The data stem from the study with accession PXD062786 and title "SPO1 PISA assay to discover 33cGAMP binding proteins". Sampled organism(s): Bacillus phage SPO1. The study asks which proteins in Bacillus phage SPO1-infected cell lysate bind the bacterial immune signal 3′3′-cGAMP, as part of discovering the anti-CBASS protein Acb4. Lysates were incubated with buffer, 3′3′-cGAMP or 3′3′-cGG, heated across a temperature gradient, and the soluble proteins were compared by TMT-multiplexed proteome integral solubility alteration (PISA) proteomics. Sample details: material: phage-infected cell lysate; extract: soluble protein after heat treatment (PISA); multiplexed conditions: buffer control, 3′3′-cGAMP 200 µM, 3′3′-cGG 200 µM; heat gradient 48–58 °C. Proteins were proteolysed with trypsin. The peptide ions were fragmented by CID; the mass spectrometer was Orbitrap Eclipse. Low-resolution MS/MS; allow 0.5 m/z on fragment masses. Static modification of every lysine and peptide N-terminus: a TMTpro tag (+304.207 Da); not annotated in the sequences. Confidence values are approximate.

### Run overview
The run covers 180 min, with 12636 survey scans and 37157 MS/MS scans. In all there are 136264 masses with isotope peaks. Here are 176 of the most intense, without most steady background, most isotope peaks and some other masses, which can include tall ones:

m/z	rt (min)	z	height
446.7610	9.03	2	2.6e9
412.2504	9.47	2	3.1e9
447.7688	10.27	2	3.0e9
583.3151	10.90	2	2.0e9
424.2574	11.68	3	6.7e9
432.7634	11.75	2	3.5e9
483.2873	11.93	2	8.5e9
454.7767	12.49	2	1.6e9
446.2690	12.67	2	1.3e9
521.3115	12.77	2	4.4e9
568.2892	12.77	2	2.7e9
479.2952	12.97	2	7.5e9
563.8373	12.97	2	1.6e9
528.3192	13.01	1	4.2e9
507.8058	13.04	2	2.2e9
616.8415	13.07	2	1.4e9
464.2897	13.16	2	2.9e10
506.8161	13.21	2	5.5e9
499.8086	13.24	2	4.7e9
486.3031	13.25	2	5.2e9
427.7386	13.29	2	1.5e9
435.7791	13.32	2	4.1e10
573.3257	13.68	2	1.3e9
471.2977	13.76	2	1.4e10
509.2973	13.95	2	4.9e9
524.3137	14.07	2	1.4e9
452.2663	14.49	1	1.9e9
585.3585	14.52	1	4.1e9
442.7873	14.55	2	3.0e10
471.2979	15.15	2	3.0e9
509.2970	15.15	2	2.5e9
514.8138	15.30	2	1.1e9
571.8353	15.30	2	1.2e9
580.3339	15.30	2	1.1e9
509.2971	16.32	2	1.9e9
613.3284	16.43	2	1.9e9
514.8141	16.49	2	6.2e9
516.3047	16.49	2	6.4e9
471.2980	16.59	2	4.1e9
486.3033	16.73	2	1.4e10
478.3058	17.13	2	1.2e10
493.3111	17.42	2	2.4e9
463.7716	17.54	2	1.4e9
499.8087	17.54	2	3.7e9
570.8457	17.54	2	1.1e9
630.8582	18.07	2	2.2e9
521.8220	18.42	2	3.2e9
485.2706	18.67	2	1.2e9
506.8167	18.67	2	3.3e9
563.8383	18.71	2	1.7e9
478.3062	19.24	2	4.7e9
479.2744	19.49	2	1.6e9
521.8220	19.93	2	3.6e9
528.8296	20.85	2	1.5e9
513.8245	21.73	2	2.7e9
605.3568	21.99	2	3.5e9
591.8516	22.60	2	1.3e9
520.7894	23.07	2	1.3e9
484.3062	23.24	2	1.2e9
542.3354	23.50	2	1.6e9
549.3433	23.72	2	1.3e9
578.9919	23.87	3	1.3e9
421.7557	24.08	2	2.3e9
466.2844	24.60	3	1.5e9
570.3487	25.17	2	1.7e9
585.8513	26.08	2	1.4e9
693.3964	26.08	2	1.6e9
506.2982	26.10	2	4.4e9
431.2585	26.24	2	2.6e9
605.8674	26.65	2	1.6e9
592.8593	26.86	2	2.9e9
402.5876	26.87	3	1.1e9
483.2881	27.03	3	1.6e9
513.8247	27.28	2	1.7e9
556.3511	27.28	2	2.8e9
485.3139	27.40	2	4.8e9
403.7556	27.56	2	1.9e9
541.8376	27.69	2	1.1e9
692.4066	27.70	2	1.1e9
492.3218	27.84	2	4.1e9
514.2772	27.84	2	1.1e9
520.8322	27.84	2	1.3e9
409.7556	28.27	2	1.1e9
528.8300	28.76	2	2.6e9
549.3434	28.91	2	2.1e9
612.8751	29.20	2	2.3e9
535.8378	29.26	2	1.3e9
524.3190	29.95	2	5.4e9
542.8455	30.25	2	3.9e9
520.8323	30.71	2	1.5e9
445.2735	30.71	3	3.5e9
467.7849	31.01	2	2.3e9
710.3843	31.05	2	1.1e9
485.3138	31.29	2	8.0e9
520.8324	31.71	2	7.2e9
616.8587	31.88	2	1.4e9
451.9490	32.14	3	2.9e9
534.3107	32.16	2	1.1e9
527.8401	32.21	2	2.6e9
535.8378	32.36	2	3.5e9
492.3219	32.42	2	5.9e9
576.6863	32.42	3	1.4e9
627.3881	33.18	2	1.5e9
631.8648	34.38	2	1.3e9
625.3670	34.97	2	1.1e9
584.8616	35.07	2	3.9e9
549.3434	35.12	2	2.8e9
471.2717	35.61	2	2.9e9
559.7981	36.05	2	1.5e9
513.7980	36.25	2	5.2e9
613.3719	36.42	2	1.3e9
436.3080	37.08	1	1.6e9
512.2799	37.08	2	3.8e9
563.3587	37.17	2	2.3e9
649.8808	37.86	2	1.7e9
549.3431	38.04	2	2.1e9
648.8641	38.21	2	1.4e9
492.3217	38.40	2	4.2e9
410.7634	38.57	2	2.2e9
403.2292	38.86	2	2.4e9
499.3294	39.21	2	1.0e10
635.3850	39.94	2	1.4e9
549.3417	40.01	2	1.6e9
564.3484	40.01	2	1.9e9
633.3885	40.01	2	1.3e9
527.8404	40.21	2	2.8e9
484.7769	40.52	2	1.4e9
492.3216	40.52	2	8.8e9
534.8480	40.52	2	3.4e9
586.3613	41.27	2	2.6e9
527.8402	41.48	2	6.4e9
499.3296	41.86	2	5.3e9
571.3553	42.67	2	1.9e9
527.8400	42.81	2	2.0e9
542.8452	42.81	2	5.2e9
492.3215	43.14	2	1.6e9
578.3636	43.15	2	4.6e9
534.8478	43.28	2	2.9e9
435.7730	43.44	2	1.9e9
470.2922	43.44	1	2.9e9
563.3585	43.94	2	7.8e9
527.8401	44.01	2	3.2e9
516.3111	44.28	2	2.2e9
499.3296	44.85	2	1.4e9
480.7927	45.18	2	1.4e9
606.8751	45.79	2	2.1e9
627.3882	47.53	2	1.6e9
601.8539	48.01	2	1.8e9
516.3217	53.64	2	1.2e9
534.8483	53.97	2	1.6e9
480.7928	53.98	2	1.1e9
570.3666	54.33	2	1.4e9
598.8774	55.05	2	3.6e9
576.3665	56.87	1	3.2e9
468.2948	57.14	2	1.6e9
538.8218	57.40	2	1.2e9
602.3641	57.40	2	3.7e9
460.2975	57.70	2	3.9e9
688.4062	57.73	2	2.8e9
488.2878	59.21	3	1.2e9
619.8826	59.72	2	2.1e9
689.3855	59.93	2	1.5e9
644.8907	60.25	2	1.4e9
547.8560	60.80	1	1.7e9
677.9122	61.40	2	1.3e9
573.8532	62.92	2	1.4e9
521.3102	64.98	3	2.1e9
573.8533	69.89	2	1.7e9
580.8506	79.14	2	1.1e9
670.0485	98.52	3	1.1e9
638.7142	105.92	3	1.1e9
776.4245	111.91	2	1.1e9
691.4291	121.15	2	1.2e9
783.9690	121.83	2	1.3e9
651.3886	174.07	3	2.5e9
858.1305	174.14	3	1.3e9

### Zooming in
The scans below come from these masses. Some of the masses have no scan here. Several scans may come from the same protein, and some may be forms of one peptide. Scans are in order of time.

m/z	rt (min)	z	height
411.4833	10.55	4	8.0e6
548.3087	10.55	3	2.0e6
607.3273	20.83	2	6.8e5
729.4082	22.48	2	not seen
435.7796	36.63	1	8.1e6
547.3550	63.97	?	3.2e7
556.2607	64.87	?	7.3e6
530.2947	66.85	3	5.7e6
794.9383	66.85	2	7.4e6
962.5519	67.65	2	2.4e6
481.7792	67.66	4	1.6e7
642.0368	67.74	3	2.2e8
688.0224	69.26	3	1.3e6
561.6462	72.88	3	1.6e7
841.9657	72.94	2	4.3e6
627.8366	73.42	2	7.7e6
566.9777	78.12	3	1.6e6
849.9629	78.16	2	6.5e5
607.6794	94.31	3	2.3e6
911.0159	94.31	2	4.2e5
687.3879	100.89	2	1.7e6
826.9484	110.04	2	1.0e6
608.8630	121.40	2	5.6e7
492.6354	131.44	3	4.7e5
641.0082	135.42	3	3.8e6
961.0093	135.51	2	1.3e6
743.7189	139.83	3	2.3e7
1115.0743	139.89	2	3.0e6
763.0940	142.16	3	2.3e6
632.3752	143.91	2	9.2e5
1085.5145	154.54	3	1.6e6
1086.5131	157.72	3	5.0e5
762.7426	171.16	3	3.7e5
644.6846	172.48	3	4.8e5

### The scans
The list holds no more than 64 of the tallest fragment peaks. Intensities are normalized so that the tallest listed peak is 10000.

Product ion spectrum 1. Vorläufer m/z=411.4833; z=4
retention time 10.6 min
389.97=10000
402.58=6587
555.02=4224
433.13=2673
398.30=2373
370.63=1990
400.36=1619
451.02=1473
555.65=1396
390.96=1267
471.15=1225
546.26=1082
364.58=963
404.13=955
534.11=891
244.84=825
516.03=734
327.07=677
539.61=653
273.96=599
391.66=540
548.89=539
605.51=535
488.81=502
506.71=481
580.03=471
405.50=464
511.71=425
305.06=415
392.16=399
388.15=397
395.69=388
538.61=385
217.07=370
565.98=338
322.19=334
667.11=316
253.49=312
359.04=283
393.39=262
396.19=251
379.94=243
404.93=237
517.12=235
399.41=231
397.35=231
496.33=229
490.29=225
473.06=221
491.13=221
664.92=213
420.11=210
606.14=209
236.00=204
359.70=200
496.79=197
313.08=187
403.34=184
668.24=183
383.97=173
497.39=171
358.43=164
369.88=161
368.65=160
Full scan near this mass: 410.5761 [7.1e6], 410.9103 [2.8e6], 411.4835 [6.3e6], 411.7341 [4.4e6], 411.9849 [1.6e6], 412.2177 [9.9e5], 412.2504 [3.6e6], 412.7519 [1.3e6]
Best candidate: QTPAHHTDK (confidence 99%)
Interpreted peaks:
402.58	y4²⁺
555.02	y7²⁺
433.13	b1
398.30	b8³⁺ or y8-H2O³⁺
370.63	y7³⁺
451.02	y1
471.15	y5²⁺
546.26	y7-H2O²⁺
404.13	y8³⁺
534.11	b2

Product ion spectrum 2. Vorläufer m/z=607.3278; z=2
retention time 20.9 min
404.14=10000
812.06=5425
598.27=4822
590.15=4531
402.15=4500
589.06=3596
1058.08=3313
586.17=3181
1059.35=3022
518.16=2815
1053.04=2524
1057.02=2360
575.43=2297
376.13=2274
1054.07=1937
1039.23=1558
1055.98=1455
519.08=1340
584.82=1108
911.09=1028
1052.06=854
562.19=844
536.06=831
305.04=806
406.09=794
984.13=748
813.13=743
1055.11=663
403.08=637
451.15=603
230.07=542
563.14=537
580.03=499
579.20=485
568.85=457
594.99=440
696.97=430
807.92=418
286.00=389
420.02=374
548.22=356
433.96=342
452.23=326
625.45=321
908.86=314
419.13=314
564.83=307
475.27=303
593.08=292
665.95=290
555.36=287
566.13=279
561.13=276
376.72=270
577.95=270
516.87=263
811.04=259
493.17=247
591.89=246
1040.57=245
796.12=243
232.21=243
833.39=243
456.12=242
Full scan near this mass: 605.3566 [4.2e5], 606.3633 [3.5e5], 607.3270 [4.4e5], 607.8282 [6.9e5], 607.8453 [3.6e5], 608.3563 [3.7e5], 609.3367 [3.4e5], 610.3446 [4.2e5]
Best candidate: TYQDVQR (confidence 95%)
Interpreted peaks:
812.06	b4
598.27	p-H2O²⁺
402.15	y3
1039.23	b6
911.09	b5
406.09	b1
813.13	b4 13C
403.08	y3 13C
516.87	y4

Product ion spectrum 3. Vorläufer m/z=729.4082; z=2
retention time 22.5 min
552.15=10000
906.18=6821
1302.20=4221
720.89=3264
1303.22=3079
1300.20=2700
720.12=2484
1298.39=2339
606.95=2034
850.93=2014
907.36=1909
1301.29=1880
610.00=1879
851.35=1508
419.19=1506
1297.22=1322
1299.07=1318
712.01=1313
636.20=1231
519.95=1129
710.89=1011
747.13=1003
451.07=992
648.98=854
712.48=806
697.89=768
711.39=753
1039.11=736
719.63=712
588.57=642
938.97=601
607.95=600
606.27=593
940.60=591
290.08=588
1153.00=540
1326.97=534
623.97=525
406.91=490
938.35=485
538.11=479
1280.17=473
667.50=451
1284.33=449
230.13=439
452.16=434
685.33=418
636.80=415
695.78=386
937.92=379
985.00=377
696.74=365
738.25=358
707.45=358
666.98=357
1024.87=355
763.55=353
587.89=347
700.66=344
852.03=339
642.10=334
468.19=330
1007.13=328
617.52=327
Best candidate: NTSPSDTK (confidence 55%)
Interpreted peaks:
552.15	y2
906.18	b6
720.12	p-H2O²⁺
606.95	b3
907.36	b6 13C
851.35	y5
419.19	b1
519.95	b2
451.07	y1
607.95	b3 13C
938.35	y6
666.98	y3
1007.13	b7

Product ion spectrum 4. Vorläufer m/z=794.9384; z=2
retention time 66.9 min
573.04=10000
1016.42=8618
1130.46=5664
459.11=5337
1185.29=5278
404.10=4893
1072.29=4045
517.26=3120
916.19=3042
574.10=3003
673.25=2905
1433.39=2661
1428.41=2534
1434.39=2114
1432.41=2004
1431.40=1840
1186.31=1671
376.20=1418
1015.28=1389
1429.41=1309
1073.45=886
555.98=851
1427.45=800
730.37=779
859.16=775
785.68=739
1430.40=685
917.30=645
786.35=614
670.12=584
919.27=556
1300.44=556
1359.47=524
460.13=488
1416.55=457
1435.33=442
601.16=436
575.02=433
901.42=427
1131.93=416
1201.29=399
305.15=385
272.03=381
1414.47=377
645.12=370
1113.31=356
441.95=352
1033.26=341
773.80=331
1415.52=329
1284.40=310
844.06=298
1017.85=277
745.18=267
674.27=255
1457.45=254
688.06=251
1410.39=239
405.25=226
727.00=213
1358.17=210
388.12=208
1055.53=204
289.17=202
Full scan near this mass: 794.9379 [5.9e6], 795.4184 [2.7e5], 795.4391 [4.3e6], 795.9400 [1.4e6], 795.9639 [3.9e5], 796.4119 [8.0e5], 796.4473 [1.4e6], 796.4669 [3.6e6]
Best candidate: VIGVGGGGN(deam)NAVNR (confidence 90%); alternatively VIGVGGGGNN(deam)AVNR (confidence 10%)
Interpreted peaks, assuming the first:
573.04	y5
1016.42	b9
1130.46	b10
459.11	y4
1185.29	y13
404.10	b1
1072.29	y12
517.26	b2
916.19	y10
673.25	b4
1186.31	y13 13C
376.20	a1
1015.28	y11
1073.45	y12 13C
555.98	y5-NH3 or b3-H2O
730.37	b5
859.16	y9
917.30	y10 13C
670.12	y6-H2O
1300.44	b12
460.13	y4 13C
901.42	b8
272.03	y2-NH3
1414.47	b13
1113.31	b10-NH3
441.95	y4-NH3
1415.52	b13 13C
745.18	y7
674.27	b4 13C
688.06	y6
405.25	b1 13C
388.12	y3

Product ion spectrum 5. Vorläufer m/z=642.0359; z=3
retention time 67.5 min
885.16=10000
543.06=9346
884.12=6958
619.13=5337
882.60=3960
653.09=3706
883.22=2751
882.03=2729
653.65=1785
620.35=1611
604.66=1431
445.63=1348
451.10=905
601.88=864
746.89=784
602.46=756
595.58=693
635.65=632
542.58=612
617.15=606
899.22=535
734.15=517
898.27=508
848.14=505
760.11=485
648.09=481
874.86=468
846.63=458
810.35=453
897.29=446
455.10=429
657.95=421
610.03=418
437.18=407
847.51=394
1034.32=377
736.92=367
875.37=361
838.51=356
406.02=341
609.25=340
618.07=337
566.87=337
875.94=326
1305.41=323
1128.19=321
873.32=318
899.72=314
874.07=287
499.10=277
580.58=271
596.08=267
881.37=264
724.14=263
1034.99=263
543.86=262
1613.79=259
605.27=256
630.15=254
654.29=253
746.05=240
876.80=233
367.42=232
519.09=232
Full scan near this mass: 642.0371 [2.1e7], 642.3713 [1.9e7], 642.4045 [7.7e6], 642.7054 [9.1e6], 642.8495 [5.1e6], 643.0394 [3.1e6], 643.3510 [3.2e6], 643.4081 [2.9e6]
Best candidate: TIEVSAERDPAK (confidence 98%)
Interpreted peaks:
619.13	y3
653.09	b9²⁺
445.63	y5²⁺
451.10	y1
595.58	b8²⁺
734.15	y4
648.09	b3
1034.32	b7
406.02	b1
1305.41	b9
873.32	y5-NH3
519.09	b2

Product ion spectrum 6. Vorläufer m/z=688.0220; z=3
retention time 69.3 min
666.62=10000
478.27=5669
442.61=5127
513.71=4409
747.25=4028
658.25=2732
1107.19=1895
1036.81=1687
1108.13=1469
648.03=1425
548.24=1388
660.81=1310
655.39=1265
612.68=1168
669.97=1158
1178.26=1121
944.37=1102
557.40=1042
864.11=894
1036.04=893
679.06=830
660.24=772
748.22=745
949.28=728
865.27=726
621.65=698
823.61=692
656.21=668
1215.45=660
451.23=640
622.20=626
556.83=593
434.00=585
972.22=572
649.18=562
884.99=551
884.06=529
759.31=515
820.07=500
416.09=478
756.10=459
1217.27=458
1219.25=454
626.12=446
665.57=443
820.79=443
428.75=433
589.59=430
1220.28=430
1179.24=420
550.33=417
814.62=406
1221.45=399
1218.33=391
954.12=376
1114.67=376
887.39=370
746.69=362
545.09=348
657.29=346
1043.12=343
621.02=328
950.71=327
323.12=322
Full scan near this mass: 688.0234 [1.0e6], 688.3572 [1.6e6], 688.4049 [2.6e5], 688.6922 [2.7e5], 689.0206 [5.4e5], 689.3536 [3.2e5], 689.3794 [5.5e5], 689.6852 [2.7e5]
Best candidate: ETIVHAASEQM(ox)EQLR (confidence 99%)
Interpreted peaks:
478.27	b6²⁺
442.61	b5²⁺
513.71	b7²⁺
747.25	b4
658.25	y11²⁺
1107.19	y9
1108.13	y9 13C
648.03	b3
548.24	b8-H2O²⁺
612.68	b9-H2O²⁺
1178.26	y10
944.37	b14²⁺
557.40	b8²⁺
1036.04	y8
748.22	b4 13C
949.28	y7
621.65	b9²⁺
823.61	b12²⁺
434.00	b1
649.18	b3 13C
759.31	b11²⁺
820.07	y6
416.09	y3
589.59	y10²⁺
1179.24	y10 13C
545.09	y4

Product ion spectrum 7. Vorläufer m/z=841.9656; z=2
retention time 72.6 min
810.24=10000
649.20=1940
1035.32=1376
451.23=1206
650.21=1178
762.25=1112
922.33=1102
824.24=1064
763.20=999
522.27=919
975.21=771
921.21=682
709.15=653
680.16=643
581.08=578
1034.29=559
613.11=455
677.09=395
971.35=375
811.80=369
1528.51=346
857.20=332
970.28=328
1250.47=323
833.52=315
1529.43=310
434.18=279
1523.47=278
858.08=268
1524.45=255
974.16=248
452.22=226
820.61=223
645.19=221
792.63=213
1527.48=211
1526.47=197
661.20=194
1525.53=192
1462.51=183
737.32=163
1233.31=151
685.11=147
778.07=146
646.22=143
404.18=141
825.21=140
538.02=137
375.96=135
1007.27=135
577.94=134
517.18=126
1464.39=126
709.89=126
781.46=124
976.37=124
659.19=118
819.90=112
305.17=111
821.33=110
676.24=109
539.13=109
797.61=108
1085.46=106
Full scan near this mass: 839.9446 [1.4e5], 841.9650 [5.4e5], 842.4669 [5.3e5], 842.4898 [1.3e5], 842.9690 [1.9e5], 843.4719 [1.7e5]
Best candidate: EM(ox)QPDIPTK (confidence 98%)
Interpreted peaks:
649.20	y3
451.23	y1
762.25	y4
921.21	b5
709.15	b3
581.08	b2
1034.29	b6
452.22	y1 13C

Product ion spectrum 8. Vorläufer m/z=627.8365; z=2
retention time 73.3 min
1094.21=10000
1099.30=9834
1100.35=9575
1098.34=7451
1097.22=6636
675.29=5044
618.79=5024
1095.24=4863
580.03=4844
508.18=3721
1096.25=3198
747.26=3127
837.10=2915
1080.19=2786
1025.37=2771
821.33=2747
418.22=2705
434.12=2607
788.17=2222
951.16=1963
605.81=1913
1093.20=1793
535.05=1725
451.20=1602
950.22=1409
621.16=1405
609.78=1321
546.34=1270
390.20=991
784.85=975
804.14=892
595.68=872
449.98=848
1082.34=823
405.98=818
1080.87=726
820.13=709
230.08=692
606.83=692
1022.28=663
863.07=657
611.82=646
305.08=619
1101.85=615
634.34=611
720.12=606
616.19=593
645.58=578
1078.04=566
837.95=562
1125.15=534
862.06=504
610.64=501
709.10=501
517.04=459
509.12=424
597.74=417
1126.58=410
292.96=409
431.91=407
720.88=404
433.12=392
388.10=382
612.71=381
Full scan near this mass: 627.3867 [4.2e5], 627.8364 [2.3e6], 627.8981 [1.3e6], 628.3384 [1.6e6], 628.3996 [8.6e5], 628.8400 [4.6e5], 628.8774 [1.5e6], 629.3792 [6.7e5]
Best candidate: ETVLDM(ox)AR (confidence 99%)
Interpreted peaks:
618.79	p-H2O²⁺
508.18	y4
747.26	b4
1080.19	b7
821.33	y7
434.12	b1
535.05	b2
621.16	y5
405.98	a1
634.34	b3
720.12	y6
616.19	b3-H2O
517.04	b2-H2O
509.12	y4 13C

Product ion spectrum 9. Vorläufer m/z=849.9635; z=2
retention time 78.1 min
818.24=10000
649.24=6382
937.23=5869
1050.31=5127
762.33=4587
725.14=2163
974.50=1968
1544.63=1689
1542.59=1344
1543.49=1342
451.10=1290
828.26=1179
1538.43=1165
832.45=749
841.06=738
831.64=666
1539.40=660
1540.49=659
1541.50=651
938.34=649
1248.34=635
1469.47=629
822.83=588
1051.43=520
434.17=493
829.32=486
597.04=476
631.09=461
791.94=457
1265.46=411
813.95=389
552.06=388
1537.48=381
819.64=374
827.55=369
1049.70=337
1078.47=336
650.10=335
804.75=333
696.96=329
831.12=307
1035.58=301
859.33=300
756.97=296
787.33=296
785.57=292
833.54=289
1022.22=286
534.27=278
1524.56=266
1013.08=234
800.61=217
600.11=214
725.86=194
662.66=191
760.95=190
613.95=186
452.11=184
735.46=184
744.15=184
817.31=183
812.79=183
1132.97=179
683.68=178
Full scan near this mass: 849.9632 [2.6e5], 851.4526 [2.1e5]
Compared with scan 7, the neutral mass is about 16.00 Da heavier. The peaks in common include that scan's y1, y3 and y4. Shifted by that mass: scan 7's b2 to 597.04, b3 to 725.14, b5 to 937.23, b6 to 1050.31.
Best candidate: EM(diox)QPDIPTK (confidence 90%)
Interpreted peaks:
649.24	y3
937.23	b5
1050.31	b6
762.33	y4
725.14	b3
974.50	y6
451.10	y1
938.34	b5 13C
1051.43	b6 13C
597.04	b2
1265.46	y8
650.10	y3 13C
859.33	y5-H2O
534.27	y2-H2O
452.11	y1 13C

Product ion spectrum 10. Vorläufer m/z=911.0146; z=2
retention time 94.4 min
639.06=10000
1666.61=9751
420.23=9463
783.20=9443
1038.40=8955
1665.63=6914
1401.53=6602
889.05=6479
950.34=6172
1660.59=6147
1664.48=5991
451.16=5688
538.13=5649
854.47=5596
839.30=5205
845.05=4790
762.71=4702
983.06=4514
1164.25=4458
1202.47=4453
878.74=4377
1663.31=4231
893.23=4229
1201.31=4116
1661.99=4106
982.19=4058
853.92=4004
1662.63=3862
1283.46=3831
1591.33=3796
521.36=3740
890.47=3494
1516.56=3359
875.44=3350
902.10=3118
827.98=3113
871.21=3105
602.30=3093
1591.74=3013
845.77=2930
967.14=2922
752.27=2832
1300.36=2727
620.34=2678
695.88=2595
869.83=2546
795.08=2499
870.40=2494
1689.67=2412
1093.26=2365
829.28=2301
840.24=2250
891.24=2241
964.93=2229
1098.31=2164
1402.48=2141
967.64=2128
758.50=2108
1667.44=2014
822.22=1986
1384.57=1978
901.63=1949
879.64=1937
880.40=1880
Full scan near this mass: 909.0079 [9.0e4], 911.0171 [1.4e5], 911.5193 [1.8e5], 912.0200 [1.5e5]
Best candidate: DTVYAQSLTSK (confidence 99%)
Interpreted peaks:
639.06	y3
420.23	y5²⁺ or b1
783.20	b4
1038.40	y7
1401.53	y10
451.16	y1
538.13	y2
839.30	y5
1201.31	y8
982.19	b6
1283.46	b9
902.10	p-H2O²⁺
752.27	y4
620.34	b3
840.24	y5 13C
1402.48	y10 13C
822.22	y5-NH3
1384.57	y10-NH3

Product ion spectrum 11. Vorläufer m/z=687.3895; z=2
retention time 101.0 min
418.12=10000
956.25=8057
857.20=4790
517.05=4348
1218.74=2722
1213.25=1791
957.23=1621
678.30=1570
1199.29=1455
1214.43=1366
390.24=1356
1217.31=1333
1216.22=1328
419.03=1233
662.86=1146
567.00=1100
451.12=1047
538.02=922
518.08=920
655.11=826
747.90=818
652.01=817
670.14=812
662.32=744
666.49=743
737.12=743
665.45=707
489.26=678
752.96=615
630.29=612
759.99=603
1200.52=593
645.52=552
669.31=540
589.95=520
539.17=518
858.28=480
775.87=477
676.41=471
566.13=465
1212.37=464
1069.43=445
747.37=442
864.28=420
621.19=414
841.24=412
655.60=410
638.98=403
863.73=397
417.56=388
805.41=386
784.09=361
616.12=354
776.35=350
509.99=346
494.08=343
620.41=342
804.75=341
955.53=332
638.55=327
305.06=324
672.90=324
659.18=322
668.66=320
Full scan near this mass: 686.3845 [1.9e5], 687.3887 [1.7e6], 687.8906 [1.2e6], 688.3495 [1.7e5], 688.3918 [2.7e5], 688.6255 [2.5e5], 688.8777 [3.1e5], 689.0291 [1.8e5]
Best candidate: IVPGLGDAGDR (confidence 95%)
Interpreted peaks:
418.12	b1 or y4
956.25	y10
857.20	y9
517.05	b2
957.23	y10 13C
678.30	p-H2O²⁺
1199.29	b10
390.24	a1
518.08	b2 13C
489.26	a2
589.95	y6
858.28	y9 13C
841.24	b6

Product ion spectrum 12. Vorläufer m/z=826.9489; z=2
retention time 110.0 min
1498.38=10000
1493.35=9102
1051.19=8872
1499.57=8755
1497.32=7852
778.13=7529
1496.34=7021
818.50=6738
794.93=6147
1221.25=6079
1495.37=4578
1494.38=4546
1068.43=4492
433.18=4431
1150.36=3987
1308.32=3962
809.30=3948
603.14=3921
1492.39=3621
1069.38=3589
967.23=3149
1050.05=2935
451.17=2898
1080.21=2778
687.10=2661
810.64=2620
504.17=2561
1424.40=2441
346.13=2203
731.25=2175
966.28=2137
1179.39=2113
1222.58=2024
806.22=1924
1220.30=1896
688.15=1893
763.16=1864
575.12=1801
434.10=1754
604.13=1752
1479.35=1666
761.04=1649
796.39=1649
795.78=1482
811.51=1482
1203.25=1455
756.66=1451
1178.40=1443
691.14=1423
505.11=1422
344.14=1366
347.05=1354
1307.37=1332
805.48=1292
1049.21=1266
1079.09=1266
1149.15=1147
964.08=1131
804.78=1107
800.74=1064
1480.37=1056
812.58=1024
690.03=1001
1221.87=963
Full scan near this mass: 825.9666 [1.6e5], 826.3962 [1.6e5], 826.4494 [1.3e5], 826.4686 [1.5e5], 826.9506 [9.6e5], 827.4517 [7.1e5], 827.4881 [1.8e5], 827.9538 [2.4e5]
Best candidate: QAVSFEIVEGNR (confidence 50%)
Interpreted peaks:
433.18	b1
809.30	a5
603.14	b3
687.10	y6
504.17	b2
346.13	y3
966.28	b6
1220.30	y11
575.12	a3 or y10²⁺
434.10	b1 13C
604.13	b3 13C
1178.40	b8
344.14	y6²⁺
1307.37	b9
1149.15	y10
690.03	b4

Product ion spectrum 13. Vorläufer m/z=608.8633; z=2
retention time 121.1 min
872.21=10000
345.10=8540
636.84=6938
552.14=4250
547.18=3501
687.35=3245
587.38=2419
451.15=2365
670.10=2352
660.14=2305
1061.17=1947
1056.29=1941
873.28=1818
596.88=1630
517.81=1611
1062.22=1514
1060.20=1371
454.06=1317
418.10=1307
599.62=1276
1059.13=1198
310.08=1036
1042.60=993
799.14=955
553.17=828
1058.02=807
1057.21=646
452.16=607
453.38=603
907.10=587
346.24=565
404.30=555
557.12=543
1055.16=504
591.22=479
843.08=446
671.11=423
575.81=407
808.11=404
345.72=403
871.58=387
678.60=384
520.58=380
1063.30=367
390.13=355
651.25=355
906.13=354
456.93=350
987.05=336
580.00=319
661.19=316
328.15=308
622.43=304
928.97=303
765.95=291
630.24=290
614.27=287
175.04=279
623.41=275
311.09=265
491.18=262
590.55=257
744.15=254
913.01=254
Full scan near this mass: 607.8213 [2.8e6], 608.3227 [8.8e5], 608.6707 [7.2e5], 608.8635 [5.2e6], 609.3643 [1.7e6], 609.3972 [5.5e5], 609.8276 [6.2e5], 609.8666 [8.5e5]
Best candidate: LELPDGIR (confidence 95%)
Interpreted peaks:
872.21	b5
345.10	y3
547.18	b2
670.10	y6
660.14	b3
873.28	b5 13C
418.10	b1
599.62	p-H2O²⁺
1042.60	b7
799.14	y7
557.12	y5
671.11	y6 13C
390.13	a1
661.19	b3 13C
175.04	y1

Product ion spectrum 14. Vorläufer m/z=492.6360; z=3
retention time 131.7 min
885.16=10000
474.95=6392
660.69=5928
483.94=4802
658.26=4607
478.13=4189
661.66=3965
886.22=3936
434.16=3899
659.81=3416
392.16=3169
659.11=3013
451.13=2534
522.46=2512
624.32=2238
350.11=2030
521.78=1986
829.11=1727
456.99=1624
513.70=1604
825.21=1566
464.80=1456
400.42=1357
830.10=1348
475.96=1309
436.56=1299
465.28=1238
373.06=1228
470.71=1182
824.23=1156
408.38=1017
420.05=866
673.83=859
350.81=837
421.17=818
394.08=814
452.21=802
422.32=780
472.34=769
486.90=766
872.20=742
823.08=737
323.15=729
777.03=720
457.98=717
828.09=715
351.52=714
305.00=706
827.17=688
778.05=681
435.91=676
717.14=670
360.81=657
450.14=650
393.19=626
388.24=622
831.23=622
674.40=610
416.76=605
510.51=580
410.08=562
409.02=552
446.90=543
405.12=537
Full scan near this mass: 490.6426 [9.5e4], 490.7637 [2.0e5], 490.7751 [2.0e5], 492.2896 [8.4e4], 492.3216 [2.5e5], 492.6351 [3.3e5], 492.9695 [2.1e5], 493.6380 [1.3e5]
Best candidate: unknown

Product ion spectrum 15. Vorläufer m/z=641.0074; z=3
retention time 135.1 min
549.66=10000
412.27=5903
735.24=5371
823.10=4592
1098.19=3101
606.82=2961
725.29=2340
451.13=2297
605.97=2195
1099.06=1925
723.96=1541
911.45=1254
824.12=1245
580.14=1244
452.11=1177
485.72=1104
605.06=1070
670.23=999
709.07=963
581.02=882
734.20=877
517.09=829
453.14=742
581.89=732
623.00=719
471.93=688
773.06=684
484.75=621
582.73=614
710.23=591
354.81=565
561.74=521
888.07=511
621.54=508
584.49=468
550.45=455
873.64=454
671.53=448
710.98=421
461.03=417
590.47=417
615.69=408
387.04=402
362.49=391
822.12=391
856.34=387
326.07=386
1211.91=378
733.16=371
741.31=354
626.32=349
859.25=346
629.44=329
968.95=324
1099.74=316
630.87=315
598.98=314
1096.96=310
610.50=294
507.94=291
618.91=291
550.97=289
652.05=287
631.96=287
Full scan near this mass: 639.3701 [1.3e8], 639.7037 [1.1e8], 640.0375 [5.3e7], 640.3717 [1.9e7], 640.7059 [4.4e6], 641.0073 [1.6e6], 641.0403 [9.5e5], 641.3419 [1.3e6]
Best candidate: AGGAYVPIDPGFPAER (confidence 90%)
Interpreted peaks:
549.66	y10²⁺
412.27	b6²⁺
823.10	b6
1098.19	y10
725.29	b12²⁺
1099.06	y10 13C
723.96	b5
824.12	b6 13C
517.09	b8²⁺
623.00	b10²⁺
888.07	y8
873.64	b15²⁺
598.98	y11²⁺
618.91	y5

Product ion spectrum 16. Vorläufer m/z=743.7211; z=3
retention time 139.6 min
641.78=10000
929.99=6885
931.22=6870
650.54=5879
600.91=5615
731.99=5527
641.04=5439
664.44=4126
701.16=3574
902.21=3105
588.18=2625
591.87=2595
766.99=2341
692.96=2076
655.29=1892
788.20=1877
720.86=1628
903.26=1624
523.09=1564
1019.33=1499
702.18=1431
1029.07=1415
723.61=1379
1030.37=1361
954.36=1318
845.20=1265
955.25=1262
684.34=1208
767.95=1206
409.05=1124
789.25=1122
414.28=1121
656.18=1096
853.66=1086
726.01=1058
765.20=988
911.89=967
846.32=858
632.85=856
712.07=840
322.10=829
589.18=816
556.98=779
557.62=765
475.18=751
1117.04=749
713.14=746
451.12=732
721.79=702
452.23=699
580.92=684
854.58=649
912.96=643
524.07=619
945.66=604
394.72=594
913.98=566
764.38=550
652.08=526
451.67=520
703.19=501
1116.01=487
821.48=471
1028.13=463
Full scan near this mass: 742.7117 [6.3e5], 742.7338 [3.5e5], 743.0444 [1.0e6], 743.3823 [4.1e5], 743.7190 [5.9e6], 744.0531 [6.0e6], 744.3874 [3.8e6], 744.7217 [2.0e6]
Best candidate: GIILSGGPNSVYDENSFR (confidence 99%)
Interpreted peaks:
929.99	y7
650.54	b11²⁺
600.91	b10²⁺
731.99	b12²⁺
641.04	b11-H2O²⁺
664.44	y11²⁺
701.16	b4
902.21	b7
588.18	b3
766.99	y6
692.96	y12²⁺
788.20	b5
720.86	y13²⁺
903.26	b7 13C
523.09	y4
702.18	b4 13C
1029.07	y8
954.36	b16²⁺
845.20	b6
767.95	y6 13C
409.05	y3
853.66	b14²⁺
846.32	b6 13C
322.10	y2
589.18	b3 13C
556.98	b9²⁺
475.18	b2
524.07	y4 13C
652.08	y5
1116.01	y9

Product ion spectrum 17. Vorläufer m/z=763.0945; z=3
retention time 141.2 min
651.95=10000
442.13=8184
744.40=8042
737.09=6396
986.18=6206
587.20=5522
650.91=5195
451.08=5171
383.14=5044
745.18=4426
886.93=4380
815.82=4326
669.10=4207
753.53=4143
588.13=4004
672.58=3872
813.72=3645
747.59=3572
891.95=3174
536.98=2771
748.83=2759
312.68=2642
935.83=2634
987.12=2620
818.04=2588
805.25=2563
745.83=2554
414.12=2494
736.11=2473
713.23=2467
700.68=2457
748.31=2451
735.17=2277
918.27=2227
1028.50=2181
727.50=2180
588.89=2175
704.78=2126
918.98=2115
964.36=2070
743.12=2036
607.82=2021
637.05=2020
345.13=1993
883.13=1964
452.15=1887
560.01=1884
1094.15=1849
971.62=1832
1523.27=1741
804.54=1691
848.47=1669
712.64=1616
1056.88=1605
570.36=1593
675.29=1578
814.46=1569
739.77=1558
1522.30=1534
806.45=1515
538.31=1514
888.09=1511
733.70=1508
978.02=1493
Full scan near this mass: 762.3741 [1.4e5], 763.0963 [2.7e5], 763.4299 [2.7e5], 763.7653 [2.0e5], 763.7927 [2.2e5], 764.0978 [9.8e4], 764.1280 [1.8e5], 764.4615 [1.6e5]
Best candidate: HPLLPPDQVVANDIELGR (confidence 99%)
Interpreted peaks:
442.13	b1
986.18	y9
587.20	y5
650.91	b9²⁺
383.14	b4²⁺
987.12	y9 13C
414.12	a1
736.11	b11²⁺
713.23	y13²⁺
700.68	b10²⁺
1028.50	b16²⁺
345.13	y3
1056.88	b17²⁺

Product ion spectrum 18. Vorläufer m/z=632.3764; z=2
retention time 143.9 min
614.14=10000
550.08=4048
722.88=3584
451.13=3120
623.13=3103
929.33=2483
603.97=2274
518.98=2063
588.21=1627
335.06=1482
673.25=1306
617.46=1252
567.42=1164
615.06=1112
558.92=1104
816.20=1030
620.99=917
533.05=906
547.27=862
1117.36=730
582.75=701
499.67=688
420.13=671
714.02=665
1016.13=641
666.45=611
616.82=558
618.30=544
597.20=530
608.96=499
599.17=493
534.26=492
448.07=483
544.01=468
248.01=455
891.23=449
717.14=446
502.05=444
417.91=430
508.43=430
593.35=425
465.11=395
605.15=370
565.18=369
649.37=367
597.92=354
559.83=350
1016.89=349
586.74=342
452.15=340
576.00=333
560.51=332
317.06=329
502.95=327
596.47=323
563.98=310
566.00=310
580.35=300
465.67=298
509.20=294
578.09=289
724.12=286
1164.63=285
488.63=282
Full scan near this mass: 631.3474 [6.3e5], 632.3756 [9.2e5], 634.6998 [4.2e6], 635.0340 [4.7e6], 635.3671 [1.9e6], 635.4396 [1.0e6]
Best candidate: IDAIVISTQ (confidence 99%)
Interpreted peaks:
623.13	p-H2O²⁺
929.33	b6
603.97	b3
335.06	y3
816.20	b5
533.05	b2
547.27	y5
1117.36	b8
448.07	y4
248.01	y2
717.14	b4
417.91	b1
605.15	b3 13C
576.00	a3

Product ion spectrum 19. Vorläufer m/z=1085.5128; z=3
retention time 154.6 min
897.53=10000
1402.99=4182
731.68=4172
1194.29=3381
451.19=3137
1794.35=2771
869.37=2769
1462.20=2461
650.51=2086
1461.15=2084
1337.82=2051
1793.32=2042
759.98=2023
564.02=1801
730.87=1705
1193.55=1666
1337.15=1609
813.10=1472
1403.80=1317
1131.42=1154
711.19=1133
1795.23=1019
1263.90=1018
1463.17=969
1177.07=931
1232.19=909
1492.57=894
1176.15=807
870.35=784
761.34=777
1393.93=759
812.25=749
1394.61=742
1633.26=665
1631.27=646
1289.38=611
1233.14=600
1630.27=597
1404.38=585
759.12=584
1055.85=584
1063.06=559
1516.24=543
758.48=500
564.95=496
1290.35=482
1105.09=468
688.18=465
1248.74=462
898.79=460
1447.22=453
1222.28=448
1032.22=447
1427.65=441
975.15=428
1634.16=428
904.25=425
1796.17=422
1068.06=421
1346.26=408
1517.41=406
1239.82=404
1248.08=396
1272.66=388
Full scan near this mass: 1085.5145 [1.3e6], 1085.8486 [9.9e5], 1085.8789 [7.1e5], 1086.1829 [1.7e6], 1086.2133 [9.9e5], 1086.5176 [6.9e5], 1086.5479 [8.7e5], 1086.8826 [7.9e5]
Best candidate: NGIVTWEGQNLNYPSTGPDM(ox)PDFEPR (confidence 90%)
Interpreted peaks:
897.53	b13²⁺
731.68	y13²⁺
759.98	y6
813.10	y14²⁺
1131.42	y20-H2O²⁺
1492.57	b24²⁺
1176.15	y10
761.34	a5
1289.38	b9
1290.35	b9 13C
688.18	b4
1427.65	b23²⁺
1248.08	b20²⁺
1272.66	b9-NH3

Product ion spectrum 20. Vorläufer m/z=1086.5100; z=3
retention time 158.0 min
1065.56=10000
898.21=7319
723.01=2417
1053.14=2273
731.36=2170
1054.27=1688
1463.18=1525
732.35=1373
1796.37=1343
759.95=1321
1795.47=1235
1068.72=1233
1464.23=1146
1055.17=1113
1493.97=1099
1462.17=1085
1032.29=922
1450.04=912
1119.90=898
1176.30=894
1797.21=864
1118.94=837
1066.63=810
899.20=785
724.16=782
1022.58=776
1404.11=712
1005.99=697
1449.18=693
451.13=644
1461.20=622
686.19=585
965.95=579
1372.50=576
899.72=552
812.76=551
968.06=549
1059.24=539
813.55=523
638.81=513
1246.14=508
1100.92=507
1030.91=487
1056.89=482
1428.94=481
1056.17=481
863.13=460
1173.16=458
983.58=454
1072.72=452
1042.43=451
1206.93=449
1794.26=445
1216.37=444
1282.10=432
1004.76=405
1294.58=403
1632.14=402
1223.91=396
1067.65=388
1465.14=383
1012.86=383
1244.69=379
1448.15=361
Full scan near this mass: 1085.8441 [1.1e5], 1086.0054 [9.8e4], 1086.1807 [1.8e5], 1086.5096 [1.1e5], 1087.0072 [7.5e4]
Best candidate: no confident match

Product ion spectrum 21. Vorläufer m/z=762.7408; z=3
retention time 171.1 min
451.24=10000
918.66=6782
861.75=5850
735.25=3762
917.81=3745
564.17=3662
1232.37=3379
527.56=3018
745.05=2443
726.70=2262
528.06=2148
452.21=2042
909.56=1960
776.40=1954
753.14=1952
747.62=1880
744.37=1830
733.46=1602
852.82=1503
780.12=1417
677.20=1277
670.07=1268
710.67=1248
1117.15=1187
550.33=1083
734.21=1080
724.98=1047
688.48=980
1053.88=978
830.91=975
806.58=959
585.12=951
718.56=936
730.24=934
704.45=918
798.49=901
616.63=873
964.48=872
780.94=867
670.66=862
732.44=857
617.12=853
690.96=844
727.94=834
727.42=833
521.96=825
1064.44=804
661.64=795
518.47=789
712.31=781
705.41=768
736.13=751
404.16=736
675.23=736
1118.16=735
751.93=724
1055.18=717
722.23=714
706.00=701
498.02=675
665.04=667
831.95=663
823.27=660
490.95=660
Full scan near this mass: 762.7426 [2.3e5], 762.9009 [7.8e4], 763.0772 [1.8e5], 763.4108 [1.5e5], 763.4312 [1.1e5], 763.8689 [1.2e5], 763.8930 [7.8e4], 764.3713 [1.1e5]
Best candidate: VAM(ox)IPDGLDPDDYIK (confidence 99%)
Interpreted peaks:
451.24	y1
918.66	b14²⁺
861.75	b13²⁺
735.25	b4
564.17	y2
1232.37	b9
527.56	y6²⁺
452.21	y1 13C
776.40	y11²⁺
852.82	b13-H2O²⁺
780.12	b12²⁺
670.07	y9²⁺
550.33	b8-H2O²⁺
585.12	y7²⁺
616.63	b9²⁺
727.42	y3 or y10²⁺
736.13	b4 13C
404.16	b1
665.04	b10²⁺

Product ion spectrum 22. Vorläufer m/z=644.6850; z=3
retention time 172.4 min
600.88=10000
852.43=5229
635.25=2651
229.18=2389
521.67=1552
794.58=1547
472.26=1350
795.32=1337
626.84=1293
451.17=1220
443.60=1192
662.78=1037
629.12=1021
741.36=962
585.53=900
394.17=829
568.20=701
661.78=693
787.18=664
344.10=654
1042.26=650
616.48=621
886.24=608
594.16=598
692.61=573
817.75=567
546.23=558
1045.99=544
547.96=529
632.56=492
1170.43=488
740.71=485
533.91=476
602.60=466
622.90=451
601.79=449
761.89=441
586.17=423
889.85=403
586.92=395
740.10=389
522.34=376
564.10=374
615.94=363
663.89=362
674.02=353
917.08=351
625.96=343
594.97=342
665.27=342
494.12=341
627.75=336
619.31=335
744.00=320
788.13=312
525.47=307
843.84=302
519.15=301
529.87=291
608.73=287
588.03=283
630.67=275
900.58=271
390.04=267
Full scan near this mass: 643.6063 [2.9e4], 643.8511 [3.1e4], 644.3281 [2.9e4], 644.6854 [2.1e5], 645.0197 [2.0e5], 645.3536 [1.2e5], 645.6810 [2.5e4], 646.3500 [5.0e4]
Best candidate: AVAAGIVGVQVDGM(ox)DPL (confidence 90%)
Interpreted peaks:
600.88	b16³⁺
852.43	b15²⁺
635.25	b11²⁺
521.67	b9²⁺
794.58	b14²⁺
472.26	b8²⁺
626.84	b11-NH3²⁺ or b11-H2O²⁺
443.60	b7²⁺
662.78	y6
585.53	b10²⁺
394.17	b6²⁺
787.18	b6
344.10	y3
1042.26	b9
886.24	b7
546.23	b3
547.96	y5
1170.43	b10
663.89	y6 13C
674.02	b5
744.00	y7-H2O
788.13	b6 13C

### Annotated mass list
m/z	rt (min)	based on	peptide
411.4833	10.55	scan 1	QTPAHHTDK
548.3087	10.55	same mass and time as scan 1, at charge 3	QTPAHHTDK
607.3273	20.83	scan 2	TYQDVQR
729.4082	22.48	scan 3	NTSPSDTK (uncertain)
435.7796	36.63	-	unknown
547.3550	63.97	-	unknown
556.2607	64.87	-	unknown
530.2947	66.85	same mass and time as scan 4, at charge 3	VIGVGGGGN(deam)NAVNR (site uncertain)
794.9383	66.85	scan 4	VIGVGGGGN(deam)NAVNR (site uncertain)
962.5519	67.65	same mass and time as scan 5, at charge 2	TIEVSAERDPAK
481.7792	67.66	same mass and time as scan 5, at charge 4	TIEVSAERDPAK
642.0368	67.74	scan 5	TIEVSAERDPAK
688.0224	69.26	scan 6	ETIVHAASEQM(ox)EQLR
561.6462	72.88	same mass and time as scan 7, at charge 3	EM(ox)QPDIPTK
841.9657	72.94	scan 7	EM(ox)QPDIPTK
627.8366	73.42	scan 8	ETVLDM(ox)AR
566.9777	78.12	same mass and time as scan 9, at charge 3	EM(diox)QPDIPTK
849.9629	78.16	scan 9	EM(diox)QPDIPTK
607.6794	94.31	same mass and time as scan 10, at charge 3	DTVYAQSLTSK
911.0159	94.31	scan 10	DTVYAQSLTSK
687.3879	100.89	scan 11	IVPGLGDAGDR
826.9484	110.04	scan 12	QAVSFEIVEGNR (uncertain)
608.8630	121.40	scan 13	LELPDGIR
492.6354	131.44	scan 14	unknown
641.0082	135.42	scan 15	AGGAYVPIDPGFPAER
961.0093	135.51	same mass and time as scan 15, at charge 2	AGGAYVPIDPGFPAER
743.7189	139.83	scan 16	GIILSGGPNSVYDENSFR
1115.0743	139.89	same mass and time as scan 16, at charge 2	GIILSGGPNSVYDENSFR
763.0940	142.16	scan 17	HPLLPPDQVVANDIELGR
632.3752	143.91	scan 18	IDAIVISTQ
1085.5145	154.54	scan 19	NGIVTWEGQNLNYPSTGPDM(ox)PDFEPR
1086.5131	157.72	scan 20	unknown
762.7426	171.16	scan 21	VAM(ox)IPDGLDPDDYIK
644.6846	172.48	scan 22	AVAAGIVGVQVDGM(ox)DPL